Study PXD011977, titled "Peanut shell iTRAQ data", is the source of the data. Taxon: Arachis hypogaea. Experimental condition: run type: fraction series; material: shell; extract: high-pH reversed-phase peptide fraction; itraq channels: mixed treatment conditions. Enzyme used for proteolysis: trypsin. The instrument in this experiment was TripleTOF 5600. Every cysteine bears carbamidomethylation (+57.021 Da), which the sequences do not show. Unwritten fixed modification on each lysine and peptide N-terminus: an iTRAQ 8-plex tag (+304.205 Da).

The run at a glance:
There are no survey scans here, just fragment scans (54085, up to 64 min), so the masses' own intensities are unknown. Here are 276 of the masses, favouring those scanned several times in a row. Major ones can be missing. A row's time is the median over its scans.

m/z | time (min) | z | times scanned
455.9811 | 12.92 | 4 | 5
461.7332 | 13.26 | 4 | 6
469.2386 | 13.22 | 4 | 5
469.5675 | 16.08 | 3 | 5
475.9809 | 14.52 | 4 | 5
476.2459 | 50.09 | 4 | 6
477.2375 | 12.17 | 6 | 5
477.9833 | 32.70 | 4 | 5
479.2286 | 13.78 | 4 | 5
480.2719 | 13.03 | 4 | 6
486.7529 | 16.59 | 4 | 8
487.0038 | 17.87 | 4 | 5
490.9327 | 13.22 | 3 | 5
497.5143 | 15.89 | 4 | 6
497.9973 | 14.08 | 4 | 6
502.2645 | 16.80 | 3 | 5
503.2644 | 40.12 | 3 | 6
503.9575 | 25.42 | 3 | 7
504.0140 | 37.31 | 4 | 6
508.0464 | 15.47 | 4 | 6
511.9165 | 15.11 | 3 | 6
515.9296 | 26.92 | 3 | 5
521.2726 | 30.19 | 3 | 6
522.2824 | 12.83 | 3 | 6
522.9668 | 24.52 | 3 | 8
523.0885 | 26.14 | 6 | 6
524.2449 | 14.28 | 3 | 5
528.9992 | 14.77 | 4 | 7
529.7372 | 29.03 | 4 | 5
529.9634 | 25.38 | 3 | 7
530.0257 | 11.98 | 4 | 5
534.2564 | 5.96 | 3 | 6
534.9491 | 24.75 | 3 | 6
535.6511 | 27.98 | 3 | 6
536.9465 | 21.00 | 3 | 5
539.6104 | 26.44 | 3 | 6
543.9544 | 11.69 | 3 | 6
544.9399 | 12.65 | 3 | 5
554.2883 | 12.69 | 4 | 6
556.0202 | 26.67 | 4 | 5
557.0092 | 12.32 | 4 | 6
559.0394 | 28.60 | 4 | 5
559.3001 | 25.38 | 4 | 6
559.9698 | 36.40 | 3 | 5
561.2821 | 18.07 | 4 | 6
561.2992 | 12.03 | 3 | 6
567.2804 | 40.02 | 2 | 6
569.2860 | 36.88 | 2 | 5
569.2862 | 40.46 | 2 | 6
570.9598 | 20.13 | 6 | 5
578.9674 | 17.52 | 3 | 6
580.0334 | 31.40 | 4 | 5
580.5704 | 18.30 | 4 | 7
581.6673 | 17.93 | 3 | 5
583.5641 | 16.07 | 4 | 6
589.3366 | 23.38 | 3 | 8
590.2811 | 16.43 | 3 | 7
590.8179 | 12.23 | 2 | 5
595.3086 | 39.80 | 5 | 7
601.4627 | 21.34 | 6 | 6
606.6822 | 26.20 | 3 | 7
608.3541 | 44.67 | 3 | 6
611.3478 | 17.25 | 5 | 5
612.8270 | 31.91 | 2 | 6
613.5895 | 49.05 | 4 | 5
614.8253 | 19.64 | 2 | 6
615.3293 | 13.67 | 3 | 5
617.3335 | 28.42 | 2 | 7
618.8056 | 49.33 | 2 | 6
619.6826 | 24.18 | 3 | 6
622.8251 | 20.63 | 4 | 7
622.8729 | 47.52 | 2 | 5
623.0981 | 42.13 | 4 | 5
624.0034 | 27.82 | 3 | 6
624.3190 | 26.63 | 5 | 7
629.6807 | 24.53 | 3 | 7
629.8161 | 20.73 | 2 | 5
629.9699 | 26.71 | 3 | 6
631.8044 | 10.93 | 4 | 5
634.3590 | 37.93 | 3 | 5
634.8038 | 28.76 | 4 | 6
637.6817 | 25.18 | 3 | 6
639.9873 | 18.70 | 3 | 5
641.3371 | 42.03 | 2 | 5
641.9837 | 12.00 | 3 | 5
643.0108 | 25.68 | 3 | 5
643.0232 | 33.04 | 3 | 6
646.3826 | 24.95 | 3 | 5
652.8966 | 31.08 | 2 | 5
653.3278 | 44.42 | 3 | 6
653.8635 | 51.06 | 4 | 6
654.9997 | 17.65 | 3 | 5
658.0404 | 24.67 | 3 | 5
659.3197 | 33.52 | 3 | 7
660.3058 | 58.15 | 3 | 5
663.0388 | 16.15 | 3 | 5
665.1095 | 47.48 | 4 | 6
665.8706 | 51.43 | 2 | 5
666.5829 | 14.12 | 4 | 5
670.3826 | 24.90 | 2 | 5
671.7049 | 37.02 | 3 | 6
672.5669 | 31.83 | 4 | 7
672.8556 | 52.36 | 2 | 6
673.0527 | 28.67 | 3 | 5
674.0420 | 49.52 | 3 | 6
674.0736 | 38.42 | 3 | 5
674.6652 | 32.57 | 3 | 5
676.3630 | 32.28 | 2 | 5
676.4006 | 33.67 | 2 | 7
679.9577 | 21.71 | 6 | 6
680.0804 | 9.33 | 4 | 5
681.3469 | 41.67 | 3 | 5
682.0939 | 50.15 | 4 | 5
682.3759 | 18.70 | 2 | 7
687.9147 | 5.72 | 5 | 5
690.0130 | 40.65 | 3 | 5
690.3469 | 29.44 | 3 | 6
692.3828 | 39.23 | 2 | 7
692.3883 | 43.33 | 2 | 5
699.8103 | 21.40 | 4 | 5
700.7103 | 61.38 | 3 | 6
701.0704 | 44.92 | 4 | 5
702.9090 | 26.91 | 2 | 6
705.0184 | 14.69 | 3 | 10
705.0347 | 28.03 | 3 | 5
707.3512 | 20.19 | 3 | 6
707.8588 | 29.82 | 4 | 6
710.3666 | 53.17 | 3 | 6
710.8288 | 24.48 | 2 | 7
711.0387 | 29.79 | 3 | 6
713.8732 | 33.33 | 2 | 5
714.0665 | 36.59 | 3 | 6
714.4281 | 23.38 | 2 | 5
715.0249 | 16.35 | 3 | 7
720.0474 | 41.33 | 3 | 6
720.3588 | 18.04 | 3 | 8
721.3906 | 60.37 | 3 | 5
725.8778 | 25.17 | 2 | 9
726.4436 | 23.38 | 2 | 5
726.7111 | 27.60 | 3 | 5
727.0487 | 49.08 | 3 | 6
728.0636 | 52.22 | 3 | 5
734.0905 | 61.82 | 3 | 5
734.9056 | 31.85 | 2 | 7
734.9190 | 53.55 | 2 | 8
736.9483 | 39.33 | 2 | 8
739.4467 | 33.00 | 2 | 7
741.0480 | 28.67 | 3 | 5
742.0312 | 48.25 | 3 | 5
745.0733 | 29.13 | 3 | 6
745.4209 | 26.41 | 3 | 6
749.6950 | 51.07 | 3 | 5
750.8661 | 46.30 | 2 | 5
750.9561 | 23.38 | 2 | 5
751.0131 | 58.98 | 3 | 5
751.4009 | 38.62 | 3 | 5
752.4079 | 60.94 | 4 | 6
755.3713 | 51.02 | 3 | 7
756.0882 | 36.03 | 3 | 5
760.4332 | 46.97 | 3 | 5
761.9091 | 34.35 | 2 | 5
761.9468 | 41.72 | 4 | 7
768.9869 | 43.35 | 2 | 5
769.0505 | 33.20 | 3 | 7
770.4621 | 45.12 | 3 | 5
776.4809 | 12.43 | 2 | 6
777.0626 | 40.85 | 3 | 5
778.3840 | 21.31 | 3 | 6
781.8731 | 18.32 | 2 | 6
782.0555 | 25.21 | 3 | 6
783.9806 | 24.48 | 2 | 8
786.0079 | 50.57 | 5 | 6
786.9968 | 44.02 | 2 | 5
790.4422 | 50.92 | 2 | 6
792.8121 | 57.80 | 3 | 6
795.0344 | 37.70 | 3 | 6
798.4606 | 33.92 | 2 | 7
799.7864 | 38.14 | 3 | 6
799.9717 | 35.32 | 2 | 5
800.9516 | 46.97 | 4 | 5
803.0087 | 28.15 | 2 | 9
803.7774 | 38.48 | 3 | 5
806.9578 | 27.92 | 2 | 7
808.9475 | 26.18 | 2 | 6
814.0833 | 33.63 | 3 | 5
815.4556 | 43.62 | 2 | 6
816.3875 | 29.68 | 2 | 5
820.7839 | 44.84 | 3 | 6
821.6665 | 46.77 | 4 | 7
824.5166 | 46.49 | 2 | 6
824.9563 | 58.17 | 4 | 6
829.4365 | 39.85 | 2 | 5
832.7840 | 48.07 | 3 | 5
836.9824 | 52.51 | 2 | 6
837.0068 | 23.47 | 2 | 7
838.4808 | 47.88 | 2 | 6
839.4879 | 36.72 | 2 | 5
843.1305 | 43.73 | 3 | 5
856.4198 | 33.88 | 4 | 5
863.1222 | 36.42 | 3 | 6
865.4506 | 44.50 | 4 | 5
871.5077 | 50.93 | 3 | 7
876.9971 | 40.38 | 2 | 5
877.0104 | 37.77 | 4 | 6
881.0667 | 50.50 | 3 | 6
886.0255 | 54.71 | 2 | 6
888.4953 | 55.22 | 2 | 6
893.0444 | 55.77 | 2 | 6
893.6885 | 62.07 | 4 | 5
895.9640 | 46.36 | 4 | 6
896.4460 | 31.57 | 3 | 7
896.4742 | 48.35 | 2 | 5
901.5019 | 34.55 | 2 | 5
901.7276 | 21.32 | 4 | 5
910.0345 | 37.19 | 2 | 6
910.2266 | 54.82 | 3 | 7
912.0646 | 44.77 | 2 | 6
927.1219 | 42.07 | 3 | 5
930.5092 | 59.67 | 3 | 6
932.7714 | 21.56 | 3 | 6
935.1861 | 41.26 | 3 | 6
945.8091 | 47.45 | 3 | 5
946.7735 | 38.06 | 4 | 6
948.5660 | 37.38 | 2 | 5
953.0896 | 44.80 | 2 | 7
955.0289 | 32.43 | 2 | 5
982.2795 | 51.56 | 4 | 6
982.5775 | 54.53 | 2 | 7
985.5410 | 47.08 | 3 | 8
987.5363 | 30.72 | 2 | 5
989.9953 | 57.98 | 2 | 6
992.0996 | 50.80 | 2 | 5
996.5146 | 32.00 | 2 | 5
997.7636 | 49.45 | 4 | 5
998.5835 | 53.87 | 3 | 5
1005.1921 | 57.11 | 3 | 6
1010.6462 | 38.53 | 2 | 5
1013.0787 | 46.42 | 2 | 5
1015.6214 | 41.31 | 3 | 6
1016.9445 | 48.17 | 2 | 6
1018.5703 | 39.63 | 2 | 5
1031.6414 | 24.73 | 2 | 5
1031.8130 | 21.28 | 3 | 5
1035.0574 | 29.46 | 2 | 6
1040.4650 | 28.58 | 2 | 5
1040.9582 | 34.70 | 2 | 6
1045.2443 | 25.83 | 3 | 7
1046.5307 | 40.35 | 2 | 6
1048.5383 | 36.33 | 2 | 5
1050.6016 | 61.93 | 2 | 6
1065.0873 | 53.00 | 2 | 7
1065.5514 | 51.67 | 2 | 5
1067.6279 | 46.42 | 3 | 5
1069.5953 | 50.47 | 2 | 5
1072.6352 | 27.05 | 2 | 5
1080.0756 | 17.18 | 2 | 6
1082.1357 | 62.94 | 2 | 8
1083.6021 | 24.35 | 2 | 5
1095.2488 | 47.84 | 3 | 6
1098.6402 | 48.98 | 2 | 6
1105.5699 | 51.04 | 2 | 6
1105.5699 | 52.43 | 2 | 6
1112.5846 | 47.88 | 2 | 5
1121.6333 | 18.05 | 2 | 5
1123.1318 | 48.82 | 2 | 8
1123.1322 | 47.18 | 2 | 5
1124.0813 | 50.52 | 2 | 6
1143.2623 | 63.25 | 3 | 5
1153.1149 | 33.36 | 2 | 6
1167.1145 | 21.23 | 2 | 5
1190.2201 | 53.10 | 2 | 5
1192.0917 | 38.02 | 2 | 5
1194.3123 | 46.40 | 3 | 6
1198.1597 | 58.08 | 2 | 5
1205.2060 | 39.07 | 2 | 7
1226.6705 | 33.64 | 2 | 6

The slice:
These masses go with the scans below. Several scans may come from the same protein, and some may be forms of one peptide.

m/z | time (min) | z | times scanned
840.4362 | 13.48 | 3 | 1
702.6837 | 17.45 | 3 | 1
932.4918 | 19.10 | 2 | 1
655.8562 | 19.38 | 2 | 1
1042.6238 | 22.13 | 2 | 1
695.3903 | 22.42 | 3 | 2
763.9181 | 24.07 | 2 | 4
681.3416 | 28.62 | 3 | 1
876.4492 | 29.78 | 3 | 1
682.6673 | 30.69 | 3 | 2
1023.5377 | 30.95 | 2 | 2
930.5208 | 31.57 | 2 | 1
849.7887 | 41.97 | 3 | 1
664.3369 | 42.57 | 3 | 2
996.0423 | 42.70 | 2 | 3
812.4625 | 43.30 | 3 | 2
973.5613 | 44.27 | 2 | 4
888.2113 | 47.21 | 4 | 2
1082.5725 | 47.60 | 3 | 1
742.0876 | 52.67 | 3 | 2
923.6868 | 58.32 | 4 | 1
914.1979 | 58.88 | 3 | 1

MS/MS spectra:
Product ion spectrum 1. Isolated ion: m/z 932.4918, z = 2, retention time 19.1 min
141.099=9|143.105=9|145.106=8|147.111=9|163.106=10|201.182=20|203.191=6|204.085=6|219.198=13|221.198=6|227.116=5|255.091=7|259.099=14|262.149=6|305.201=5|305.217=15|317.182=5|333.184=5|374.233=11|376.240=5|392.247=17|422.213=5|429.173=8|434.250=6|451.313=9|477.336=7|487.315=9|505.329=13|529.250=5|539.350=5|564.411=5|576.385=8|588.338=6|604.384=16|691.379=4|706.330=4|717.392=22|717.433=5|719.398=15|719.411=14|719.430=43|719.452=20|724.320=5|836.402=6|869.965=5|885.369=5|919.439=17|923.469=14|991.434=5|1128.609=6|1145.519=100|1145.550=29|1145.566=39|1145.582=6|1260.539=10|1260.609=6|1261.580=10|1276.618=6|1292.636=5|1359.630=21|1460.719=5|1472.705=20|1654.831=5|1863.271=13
Candidate sequences: unknown

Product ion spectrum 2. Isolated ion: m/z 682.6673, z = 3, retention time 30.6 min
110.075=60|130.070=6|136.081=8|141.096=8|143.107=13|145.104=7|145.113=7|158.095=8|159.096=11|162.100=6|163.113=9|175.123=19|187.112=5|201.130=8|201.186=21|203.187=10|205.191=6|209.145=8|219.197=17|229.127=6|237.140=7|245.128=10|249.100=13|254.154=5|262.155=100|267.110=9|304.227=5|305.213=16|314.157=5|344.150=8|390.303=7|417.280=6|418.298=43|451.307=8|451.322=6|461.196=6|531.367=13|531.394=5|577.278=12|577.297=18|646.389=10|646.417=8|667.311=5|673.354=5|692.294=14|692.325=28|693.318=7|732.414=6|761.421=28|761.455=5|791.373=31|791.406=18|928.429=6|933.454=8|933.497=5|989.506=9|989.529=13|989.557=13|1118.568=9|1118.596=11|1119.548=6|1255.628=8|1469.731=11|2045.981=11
Candidate sequences:
1) LIDDLDEHVDVTDSR, probability 99%
Peaks accounted for:
mz,ion
175.12,y1
262.16,y2
577.30,y5
692.33,y6
791.41,y7
418.30,b1
531.39,b2
646.42,b3
761.42,b4
989.56,b6
1118.60,b7
1255.63,b8
1469.73,b10
158.10,y1-NH3
245.13,y2-NH3
461.20,y4-NH3
692.29,y12-NH3²⁺
390.30,a1
344.15,internal-IDD
305.21,whole tag

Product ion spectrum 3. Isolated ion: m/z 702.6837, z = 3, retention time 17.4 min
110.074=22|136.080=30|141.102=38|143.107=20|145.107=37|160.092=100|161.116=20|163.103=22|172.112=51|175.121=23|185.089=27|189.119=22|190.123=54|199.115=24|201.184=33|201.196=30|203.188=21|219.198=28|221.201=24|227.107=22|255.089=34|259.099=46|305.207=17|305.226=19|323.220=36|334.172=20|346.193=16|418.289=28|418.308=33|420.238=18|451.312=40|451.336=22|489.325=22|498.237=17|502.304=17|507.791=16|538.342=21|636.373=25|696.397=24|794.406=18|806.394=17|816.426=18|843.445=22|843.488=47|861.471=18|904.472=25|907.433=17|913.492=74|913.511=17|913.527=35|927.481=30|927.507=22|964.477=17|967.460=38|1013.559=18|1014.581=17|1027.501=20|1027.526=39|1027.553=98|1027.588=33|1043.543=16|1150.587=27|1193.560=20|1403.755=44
Candidate sequences:
1) IAM[+15.9949]ESDPEPSNLVVER, probability 90%
Peaks accounted for:
mz,ion
175.12,y1
502.30,y4
913.51,y8
418.29,b1
489.33,b2
636.37,b3
967.46,b6
1193.56,b8

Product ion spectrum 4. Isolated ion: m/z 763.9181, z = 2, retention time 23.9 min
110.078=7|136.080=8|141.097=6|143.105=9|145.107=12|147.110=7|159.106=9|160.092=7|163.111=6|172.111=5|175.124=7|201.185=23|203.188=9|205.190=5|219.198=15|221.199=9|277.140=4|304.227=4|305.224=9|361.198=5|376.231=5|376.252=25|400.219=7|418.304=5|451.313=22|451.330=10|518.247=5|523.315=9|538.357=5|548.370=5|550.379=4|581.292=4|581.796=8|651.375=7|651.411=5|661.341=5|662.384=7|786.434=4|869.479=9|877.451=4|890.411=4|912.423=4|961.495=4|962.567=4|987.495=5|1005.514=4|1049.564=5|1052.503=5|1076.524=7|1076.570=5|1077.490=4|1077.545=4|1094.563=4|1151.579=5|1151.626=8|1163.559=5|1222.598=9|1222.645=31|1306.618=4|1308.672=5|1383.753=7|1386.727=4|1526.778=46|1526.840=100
Candidate sequences:
1) AFQYFDK, probability 90%
Peaks accounted for:
mz,ion
451.31,y1
1151.63,y6
376.25,b1
523.32,b2
651.38,b3
961.50,b5
1076.52,b6
987.50,y5-NH3
1526.84,p

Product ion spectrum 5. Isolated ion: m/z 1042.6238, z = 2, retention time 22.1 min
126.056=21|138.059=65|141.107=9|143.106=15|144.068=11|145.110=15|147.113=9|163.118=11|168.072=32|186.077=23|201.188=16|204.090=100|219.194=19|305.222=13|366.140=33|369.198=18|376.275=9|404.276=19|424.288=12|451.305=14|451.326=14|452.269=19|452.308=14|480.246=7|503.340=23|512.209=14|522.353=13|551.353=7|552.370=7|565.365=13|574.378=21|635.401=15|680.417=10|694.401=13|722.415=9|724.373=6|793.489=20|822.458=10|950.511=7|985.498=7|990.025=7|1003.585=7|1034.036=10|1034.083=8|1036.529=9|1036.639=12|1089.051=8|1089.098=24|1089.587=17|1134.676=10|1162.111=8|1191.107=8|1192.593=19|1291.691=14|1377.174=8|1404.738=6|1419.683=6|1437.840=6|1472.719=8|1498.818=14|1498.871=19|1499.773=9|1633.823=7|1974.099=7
Candidate sequences:
1) FLEQQNQVLQTK, probability 90%
Peaks accounted for:
mz,ion
451.33,y1
552.37,y2
680.42,y3
1134.68,y7
565.37,b2
694.40,b3
822.46,b4
950.51,b5
1291.69,b8
424.29,a1
1034.08,p-NH3²⁺

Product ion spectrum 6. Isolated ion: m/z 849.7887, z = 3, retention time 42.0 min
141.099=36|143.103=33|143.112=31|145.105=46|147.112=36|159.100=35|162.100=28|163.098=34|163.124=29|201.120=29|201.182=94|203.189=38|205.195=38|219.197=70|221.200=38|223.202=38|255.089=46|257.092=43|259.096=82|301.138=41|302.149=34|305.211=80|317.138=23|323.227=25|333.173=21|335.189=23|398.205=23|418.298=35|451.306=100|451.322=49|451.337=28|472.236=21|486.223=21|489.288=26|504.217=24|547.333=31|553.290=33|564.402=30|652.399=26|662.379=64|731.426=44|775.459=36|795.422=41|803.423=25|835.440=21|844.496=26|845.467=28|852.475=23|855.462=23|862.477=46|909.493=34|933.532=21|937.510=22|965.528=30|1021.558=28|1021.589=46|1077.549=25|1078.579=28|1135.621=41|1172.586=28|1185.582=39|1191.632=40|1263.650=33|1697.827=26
Candidate sequences:
1) TM[+15.9949]LELLNQLDGFEASNK, probability 90%
Peaks accounted for:
mz,ion
451.32,y1
652.40,y3
852.48,y5
553.29,b2
795.42,b4
1021.59,b6
1135.62,b7
835.44,y5-NH3
731.43,b4-CH4SO
305.21,whole tag

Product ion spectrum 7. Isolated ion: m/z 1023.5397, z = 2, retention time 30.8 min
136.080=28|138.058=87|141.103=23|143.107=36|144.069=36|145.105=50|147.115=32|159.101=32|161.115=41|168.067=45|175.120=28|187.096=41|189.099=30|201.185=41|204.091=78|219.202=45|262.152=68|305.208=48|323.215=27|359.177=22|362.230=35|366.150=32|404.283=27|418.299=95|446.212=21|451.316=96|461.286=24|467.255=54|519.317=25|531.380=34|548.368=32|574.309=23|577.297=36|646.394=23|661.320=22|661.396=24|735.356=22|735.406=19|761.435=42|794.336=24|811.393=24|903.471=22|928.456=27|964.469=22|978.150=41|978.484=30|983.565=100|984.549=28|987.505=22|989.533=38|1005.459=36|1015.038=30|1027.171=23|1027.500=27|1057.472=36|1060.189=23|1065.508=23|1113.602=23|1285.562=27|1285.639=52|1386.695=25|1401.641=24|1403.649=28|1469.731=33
The same neutral mass as scan 2, at another charge and at about the same time. Recurring here: that scan's b1, b2, b4, b10, y1, y2 and y5.
Candidate sequences:
1) LIDDLDEHVDVTDSR, probability 99%
Peaks accounted for:
mz,ion
175.12,y1
262.15,y2
577.30,y5
928.46,y8
1057.47,y9
418.30,b1
531.38,b2
761.44,b4
989.53,b6
1469.73,b10

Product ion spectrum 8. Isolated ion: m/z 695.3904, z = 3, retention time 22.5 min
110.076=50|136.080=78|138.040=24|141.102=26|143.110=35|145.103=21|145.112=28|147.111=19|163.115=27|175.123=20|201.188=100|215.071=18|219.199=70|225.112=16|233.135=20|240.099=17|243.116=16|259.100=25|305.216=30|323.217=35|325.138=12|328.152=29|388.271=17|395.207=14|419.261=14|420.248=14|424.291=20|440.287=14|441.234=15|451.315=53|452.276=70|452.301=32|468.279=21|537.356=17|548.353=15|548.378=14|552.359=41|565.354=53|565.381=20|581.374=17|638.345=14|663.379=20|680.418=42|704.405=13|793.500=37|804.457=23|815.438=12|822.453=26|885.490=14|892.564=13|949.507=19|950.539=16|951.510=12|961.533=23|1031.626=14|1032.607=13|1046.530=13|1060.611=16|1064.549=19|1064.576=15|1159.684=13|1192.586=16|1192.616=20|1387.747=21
Same neutral mass as scan 5, at another charge and at about the same time. The peaks in common include that scan's b2, b4, y1, y2 and y3.
Candidate sequences:
1) FLEQQNQVLQTK, probability 99%
Peaks accounted for:
mz,ion
451.32,y1
552.36,y2
680.42,y3
793.50,y4
892.56,y5
452.28,b1
565.35,b2
822.45,b4
1064.55,b6
1192.62,b7
804.46,b4-H2O
1046.53,b6-H2O
1387.75,b9-NH3
537.36,a2

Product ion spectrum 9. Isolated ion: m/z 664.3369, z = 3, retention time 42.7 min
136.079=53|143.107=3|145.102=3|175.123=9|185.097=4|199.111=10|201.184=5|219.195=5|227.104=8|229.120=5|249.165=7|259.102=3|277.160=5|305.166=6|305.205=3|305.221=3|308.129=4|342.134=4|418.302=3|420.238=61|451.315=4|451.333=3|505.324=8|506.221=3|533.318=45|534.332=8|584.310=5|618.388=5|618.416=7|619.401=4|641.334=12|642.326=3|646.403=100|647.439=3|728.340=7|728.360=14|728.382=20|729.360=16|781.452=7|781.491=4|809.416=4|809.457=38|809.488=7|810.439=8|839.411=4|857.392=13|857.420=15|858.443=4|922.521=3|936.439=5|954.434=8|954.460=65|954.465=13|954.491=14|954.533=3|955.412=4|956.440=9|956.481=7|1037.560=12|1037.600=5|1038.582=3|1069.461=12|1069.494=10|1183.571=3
Candidate sequences:
1) DLLYIDPESGYVFR, probability 99%
Peaks accounted for:
mz,ion
584.31,y4
641.33,y5
728.38,y6
857.42,y7
954.47,y8
1069.49,y9
420.24,b1
533.32,b2
646.40,b3
809.46,b4
1037.60,b6
305.17,y2-NH3
839.41,y7-H2O
936.44,y8-H2O
505.32,a2
618.42,a3
227.10,internal-PE

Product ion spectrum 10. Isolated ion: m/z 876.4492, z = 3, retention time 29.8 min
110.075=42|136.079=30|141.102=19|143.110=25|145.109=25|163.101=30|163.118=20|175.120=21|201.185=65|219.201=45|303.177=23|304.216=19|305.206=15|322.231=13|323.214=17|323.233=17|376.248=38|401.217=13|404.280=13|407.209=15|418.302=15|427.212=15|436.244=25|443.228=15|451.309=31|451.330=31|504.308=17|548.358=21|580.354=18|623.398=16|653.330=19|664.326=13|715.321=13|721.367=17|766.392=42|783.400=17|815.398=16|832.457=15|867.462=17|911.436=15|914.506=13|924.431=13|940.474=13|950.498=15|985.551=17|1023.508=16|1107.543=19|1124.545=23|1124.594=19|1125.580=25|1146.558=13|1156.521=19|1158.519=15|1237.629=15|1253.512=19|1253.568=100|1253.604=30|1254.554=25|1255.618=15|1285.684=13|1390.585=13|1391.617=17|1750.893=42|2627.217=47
Candidate sequences:
1) AQFDTTVGIHPSSAEEFVTMR, probability 99%
Peaks accounted for:
mz,ion
175.12,y1
407.21,y3
911.44,y7
1156.52,y10
1253.57,y11
376.25,b1
504.31,b2
766.39,b4
867.46,b5
1124.59,b8
950.50,b6-H2O
1107.54,b8-NH3

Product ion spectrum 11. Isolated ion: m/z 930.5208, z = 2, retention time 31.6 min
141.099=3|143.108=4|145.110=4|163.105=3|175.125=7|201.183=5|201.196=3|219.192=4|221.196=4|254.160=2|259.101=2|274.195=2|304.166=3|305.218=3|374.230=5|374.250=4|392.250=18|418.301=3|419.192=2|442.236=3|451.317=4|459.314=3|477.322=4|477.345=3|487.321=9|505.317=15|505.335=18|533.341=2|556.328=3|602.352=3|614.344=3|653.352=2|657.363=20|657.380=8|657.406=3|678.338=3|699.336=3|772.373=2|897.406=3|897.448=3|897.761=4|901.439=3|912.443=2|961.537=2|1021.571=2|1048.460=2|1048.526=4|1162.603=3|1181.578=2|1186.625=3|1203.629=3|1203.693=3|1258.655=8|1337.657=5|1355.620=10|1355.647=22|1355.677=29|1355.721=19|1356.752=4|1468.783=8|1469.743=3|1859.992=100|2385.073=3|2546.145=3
Candidate sequences:
1) SLPPLFEDTPNAVR, probability 99%
Peaks accounted for:
mz,ion
556.33,y5
657.36,y6
901.44,y8
1048.53,y9
1258.66,y11
1355.68,y12
678.34,y12²⁺
1468.78,y13
392.25,b1
505.34,b2
442.24,y4-NH3
487.32,b2-H2O
477.35,a2
699.34,internal-PPLFED

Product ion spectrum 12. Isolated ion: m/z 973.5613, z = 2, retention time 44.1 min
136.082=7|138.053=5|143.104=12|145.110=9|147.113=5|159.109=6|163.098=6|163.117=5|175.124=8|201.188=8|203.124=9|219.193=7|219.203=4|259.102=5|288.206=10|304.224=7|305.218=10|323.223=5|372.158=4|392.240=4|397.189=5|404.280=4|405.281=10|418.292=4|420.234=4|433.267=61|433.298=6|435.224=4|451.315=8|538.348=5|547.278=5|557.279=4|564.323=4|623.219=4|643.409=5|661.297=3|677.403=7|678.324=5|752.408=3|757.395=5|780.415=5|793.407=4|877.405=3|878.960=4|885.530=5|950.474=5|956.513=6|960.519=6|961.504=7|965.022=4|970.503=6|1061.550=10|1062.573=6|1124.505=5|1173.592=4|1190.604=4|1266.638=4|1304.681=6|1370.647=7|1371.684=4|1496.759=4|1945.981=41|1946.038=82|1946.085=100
Candidate sequences:
1) QPLLETPGEIFELR, probability 99%
Peaks accounted for:
mz,ion
288.21,y2
564.32,y4
677.40,y5
960.52,y8
1061.55,y9
1190.60,y10
433.27,b1
643.41,b3
885.53,b5
547.28,y4-NH3
1173.59,y10-NH3
405.28,a1
965.02,p-NH3²⁺
1946.09,p

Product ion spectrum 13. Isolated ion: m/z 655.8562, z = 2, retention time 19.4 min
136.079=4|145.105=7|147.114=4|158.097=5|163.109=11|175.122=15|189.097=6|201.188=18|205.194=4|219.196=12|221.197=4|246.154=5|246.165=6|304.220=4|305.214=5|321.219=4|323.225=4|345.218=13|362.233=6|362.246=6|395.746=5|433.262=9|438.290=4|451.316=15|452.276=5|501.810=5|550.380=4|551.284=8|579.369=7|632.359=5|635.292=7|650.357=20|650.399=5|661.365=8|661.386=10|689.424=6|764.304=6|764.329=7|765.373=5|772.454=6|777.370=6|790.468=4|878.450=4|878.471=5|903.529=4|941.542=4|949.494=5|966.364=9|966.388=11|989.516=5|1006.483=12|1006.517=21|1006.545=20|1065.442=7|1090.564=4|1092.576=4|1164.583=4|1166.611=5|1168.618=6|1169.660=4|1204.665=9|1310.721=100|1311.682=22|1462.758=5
Candidate sequences:
1) GAIDFASAVR, probability 90%
Peaks accounted for:
mz,ion
175.12,y1
345.22,y3
650.36,y6
878.47,y8
949.49,y9
362.23,b1
661.39,b4
632.36,y6-H2O
305.21,whole tag
Likely also present: RIDTLVSDEEMEAR (3+, m/z 656.66): y2 246.15, b3 689.42, b4 790.47, y9 1065.44, b10 1462.76

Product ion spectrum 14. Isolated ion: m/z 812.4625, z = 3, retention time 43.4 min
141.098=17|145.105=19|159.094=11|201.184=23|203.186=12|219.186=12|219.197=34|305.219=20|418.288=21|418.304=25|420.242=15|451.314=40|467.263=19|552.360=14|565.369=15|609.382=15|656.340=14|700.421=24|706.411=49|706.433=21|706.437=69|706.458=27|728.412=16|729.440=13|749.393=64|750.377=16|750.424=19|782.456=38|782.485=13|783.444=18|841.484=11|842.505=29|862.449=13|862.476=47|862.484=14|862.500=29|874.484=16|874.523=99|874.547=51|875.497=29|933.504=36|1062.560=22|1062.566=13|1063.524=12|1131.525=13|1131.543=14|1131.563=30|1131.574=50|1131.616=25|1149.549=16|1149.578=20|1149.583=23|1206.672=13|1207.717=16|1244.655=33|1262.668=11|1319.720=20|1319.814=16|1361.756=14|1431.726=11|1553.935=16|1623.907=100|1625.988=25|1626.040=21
Candidate sequences:
1) DSLEIAESLVSLPAPGTK, probability 99%
Peaks accounted for:
mz,ion
451.31,y1
552.36,y2
609.38,y3
706.44,y4
874.52,y6
420.24,b1
749.39,b4
862.48,b5
933.50,b6
1062.56,b7
1149.58,b8
1262.67,b9
1361.76,b10
1131.57,b8-H2O
1244.66,b9-H2O

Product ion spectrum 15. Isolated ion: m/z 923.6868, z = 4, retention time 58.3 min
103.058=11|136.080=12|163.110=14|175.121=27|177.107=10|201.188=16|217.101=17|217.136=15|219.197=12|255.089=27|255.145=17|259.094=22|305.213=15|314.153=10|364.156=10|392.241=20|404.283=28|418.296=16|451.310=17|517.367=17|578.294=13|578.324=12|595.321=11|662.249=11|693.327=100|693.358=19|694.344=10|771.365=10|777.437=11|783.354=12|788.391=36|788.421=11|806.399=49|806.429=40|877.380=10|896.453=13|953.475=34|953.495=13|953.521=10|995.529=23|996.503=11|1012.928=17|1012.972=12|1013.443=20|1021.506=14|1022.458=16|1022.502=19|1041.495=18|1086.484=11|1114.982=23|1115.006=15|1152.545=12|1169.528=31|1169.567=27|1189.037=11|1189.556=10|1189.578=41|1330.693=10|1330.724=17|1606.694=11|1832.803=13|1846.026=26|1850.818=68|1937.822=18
Candidate sequences:
1) SADDIFSEFFGFSSPFGGMGDMGGRPGASGFPR, probability 90%
Peaks accounted for:
mz,ion
175.12,y1
788.39,y8
1189.58,y12
1606.69,y17
877.38,y18²⁺
1850.82,y19
1012.97,y21²⁺
1086.48,y22²⁺
1115.01,y23²⁺
392.24,b1
578.29,b3
693.33,b4
806.43,b5
953.50,b6
1169.57,b8
255.15,y2-NH3
771.37,y8-NH3
1832.80,y19-H2O
788.42,b5-H2O
1022.50,b7-H2O
305.21,whole tag

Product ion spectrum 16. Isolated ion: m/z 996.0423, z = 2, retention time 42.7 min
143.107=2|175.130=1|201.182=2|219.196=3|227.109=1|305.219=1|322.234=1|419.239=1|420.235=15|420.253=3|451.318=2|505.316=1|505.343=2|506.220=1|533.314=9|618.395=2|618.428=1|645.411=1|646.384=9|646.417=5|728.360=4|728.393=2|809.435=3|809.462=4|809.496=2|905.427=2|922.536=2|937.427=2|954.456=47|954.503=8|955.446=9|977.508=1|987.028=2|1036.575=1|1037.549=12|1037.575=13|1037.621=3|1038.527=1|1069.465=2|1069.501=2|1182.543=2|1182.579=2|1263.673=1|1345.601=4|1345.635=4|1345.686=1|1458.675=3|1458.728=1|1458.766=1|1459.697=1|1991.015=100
Same neutral mass as scan 9, at another charge and at about the same time. Recurring here: scan 9's b1, b2, b3, b4, y8 and y9.
Candidate sequences:
1) DLLYIDPESGYVFR, probability 99%
Peaks accounted for:
mz,ion
728.36,y6
954.46,y8
1069.50,y9
1182.58,y10
1345.64,y11
1458.73,y12
420.24,b1
533.31,b2
646.42,b3
809.46,b4
922.54,b5
1037.58,b6
1263.67,b8
937.43,y8-NH3
505.32,a2
987.03,p-H2O²⁺

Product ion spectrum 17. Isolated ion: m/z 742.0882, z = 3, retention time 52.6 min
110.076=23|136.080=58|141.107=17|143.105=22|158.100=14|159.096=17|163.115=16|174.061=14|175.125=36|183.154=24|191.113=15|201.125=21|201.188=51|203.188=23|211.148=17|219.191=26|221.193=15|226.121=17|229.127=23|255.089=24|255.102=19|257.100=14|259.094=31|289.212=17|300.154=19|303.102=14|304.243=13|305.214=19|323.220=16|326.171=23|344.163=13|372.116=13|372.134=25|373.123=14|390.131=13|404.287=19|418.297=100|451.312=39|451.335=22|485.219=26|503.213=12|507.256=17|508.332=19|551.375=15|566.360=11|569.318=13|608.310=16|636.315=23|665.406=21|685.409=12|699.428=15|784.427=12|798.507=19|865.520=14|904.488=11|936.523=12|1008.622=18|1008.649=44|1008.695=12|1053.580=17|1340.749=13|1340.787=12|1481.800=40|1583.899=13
Candidate sequences:
1) LPPSPQEYPILGLNLLR, probability 90%
Peaks accounted for:
mz,ion
798.51,y7
1008.65,y9
418.30,b1
699.43,b4
1053.58,b7

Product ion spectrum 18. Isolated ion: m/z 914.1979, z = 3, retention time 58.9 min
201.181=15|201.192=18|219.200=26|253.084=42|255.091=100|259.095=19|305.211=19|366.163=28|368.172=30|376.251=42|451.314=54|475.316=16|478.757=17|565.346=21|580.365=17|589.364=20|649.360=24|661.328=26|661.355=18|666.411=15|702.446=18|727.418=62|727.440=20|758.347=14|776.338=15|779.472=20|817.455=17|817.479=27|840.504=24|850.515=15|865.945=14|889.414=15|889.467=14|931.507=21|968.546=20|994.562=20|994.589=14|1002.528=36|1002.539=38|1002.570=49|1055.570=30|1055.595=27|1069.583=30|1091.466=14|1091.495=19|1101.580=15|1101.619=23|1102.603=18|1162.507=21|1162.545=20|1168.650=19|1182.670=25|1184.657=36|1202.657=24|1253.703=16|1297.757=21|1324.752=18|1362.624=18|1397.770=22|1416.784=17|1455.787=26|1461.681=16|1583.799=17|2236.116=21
Candidate sequences:
1) AVNIDNAVTLTGVISQIFEK, probability 99%
Peaks accounted for:
mz,ion
451.31,y1
580.37,y2
727.44,y3
840.50,y4
1055.60,y6
1324.75,y9
376.25,b1
475.32,b2
589.36,b3
702.45,b4
817.48,b5
931.51,b6
1002.54,b7
1101.62,b8
1202.66,b9
1416.78,b11
1184.66,b9-H2O
1297.76,b10-H2O
1455.79,b12-H2O
305.21,whole tag

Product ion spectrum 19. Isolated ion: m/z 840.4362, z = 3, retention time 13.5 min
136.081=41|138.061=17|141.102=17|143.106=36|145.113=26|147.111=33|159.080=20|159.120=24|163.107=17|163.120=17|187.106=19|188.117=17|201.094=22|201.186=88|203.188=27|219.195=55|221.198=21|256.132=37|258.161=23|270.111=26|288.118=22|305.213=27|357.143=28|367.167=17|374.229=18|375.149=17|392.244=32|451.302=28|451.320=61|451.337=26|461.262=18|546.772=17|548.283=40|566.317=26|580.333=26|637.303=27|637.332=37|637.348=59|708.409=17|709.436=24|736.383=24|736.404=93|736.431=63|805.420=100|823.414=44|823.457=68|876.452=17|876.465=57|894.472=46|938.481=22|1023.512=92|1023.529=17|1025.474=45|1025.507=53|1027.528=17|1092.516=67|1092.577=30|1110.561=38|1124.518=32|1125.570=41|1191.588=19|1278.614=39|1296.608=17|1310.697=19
Candidate sequences:
1) SSSAVSAESVSVVSNDEEK, probability 99%
Peaks accounted for:
mz,ion
451.32,y1
938.48,y5
1025.51,y6
1310.70,y9
392.24,b1
566.32,b3
637.35,b4
736.40,b5
823.46,b6
894.47,b7
1023.53,b8
1110.56,b9
461.26,b2-H2O
805.42,b6-H2O
876.47,b7-H2O
270.11,internal-SAE-H2O
288.12,internal-SAE
375.15,internal-SAES
305.21,whole tag

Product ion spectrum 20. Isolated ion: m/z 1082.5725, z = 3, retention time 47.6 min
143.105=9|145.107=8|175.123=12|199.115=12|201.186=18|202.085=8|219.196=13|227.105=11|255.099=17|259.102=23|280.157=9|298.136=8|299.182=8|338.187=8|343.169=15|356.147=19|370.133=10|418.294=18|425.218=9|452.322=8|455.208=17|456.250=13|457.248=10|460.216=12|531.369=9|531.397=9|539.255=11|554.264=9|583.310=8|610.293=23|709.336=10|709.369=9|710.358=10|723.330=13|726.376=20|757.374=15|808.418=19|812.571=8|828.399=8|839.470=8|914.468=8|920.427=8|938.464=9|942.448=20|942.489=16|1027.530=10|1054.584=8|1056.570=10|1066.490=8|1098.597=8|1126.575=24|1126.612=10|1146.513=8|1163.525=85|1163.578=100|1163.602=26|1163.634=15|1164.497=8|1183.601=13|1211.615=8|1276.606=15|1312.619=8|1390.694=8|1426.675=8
Candidate sequences:
1) RPSIANLAGENSIIDNLPEEVVANSYR, probability 90%
Peaks accounted for:
mz,ion
338.19,y2
425.22,y3
539.26,y4
610.29,y5
709.37,y6
808.42,y7
1163.58,y10
1390.69,y12
356.15,internal-PEE
456.25,internal-IIDN

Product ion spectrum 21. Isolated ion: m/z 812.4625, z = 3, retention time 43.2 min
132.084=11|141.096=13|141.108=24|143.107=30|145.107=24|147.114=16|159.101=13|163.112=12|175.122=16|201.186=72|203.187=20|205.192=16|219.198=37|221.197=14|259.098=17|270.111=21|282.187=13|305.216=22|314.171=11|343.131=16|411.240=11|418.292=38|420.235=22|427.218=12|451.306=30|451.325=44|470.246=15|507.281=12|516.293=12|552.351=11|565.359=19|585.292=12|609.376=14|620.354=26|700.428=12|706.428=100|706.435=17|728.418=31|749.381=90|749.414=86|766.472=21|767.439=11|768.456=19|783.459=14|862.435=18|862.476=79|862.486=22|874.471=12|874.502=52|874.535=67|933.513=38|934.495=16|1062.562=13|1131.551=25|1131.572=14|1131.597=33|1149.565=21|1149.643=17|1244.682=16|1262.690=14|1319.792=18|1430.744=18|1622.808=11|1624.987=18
Same precursor as scan 14 and at about the same time. The peaks in common include that scan's b5, b6, b7, b9, y1, y3, y4 and y6.
Candidate sequences:
1) DSLEIAESLVSLPAPGTK, probability 99%
Peaks accounted for:
mz,ion
451.33,y1
609.38,y3
706.44,y4
874.54,y6
420.24,b1
507.28,b2
620.35,b3
862.49,b5
933.51,b6
1062.56,b7
1262.69,b9
1131.57,b8-H2O
1244.68,b9-H2O
1430.74,b11-H2O
314.17,internal-EIA

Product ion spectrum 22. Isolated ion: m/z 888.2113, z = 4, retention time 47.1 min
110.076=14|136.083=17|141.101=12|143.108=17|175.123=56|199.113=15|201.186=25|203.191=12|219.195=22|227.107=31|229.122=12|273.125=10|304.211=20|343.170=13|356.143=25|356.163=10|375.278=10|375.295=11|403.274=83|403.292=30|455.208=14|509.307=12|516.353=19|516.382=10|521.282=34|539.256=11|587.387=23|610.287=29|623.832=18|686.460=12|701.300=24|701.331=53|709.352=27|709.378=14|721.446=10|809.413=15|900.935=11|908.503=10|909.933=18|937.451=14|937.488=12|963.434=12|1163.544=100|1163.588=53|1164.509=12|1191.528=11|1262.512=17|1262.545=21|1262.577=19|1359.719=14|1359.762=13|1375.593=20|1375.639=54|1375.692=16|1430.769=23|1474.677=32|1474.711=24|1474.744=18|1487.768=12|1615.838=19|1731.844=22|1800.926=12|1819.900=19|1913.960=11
Candidate sequences:
1) TDSRPSIANLAGENSIIDNLPEEVVANSYR via the M+1 peak, probability 35%
2) TDSRPSIANLAGEN[+0.9840]SIIDNLPEEVVANSYR, probability 25%
3) TDSRPSIANLAGENSIIDN[+0.9840]LPEEVVANSYR, probability 10%
4) another sequence or form, probability 30%
Peaks accounted for under the best match:
mz,ion
539.26,y4
610.29,y5
709.35,y6
937.49,y8
1163.59,y10
1731.84,y15
521.28,b2
623.83,b9²⁺
1359.76,b10
1430.77,b11
1487.77,b12
1800.93,b15-NH3
900.94,b15-NH3²⁺
1913.96,b16-NH3

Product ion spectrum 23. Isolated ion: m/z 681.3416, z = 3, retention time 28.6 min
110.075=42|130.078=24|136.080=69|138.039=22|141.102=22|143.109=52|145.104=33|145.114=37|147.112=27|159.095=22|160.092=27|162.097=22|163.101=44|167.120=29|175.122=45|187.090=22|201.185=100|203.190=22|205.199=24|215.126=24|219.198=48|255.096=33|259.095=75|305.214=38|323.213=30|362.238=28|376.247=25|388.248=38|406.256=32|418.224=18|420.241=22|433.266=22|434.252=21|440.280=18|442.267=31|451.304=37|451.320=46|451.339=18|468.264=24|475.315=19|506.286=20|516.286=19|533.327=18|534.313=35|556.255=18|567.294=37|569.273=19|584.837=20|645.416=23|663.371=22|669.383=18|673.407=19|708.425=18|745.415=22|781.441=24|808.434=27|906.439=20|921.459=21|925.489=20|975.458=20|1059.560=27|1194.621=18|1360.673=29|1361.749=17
Candidate sequences: no reliable match

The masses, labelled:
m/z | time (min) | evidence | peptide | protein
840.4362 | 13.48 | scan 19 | SSSAVSAESVSVVSNDEEK | Eukaryotic translation initiation factor 4G (A0A444YTF1)
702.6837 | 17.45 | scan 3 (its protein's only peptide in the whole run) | IAM[+15.9949]ESDPEPSNLVVER | Proton pump-interactor (A0A445B0V3) (rests on one peptide)
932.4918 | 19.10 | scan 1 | no label | -
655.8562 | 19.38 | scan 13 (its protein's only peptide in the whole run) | GAIDFASAVR | Smr domain-containing protein (A0A444X689) (rests on one peptide)
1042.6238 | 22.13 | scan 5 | FLEQQNQVLQTK | KRT1 of Homo sapiens (or a close relative), a contaminant
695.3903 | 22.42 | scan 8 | FLEQQNQVLQTK | KRT1 of Homo sapiens (or a close relative), a contaminant
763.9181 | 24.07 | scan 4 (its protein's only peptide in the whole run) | AFQYFDK | non-specific serine/threonine protein kinase (A0A444YG60) (rests on one peptide)
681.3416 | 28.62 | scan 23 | no label | -
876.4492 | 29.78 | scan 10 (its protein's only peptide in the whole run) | AQFDTTVGIHPSSAEEFVTMR | Glutathione reductase (A0A444XR59) (rests on one peptide)
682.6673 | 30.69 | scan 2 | LIDDLDEHVDVTDSR | t-SNARE coiled-coil homology domain-containing protein (A0A445EWR8)
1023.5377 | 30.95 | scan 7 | LIDDLDEHVDVTDSR | t-SNARE coiled-coil homology domain-containing protein (A0A445EWR8)
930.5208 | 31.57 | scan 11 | SLPPLFEDTPNAVR | CSN8/PSMD8/EIF3K domain-containing protein (A0A444ZT53)
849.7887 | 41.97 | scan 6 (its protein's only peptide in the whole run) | TM[+15.9949]LELLNQLDGFEASNK | AAA+ ATPase domain-containing protein (A0A445DL53) (rests on one peptide)
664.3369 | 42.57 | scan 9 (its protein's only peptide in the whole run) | DLLYIDPESGYVFR | MBD domain-containing protein (A0A445D642) (rests on one peptide)
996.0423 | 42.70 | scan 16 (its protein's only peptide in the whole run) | DLLYIDPESGYVFR | MBD domain-containing protein (A0A445D642) (rests on one peptide)
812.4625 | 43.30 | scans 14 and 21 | DSLEIAESLVSLPAPGTK | Eukaryotic translation initiation factor 4G (A0A444YTF1)
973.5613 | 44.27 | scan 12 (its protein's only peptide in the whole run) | QPLLETPGEIFELR | Cupin type-2 domain-containing protein (A0A445ARW1) (rests on one peptide)
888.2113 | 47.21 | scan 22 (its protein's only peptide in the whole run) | TDSRPSIANLAGENSIIDNLPEEVVANSYR via the M+1 peak (only a guess) | Iso-Ara h3 (Q0GM57), if the peptide is right (rests on one peptide)
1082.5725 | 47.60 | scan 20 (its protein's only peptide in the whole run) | RPSIANLAGENSIIDNLPEEVVANSYR | Iso-Ara h3 (Q0GM57) (rests on one peptide)
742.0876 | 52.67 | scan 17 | LPPSPQEYPILGLNLLR | CSN8/PSMD8/EIF3K domain-containing protein (A0A444ZT53)
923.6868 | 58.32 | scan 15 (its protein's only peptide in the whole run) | SADDIFSEFFGFSSPFGGMGDMGGRPGASGFPR | J domain-containing protein (A0A445EB96) (rests on one peptide)
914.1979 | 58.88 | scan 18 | AVNIDNAVTLTGVISQIFEK | Eukaryotic translation initiation factor 4G (A0A444YTF1)

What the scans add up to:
- Scans 11 and 17: 2 peptides of CSN8/PSMD8/EIF3K domain-containing protein (Ahy_B03g062131, A0A444ZT53). These scans cover residues 123-136 and 179-195 of its 338 residues.
- Scans 14, 18, 19 and 21: 3 peptides of Eukaryotic translation initiation factor 4G (Ahy_B06g085069, A0A444YTF1). These scans cover residues 613-631, 852-869 and 1196-1215 of its 1800 residues.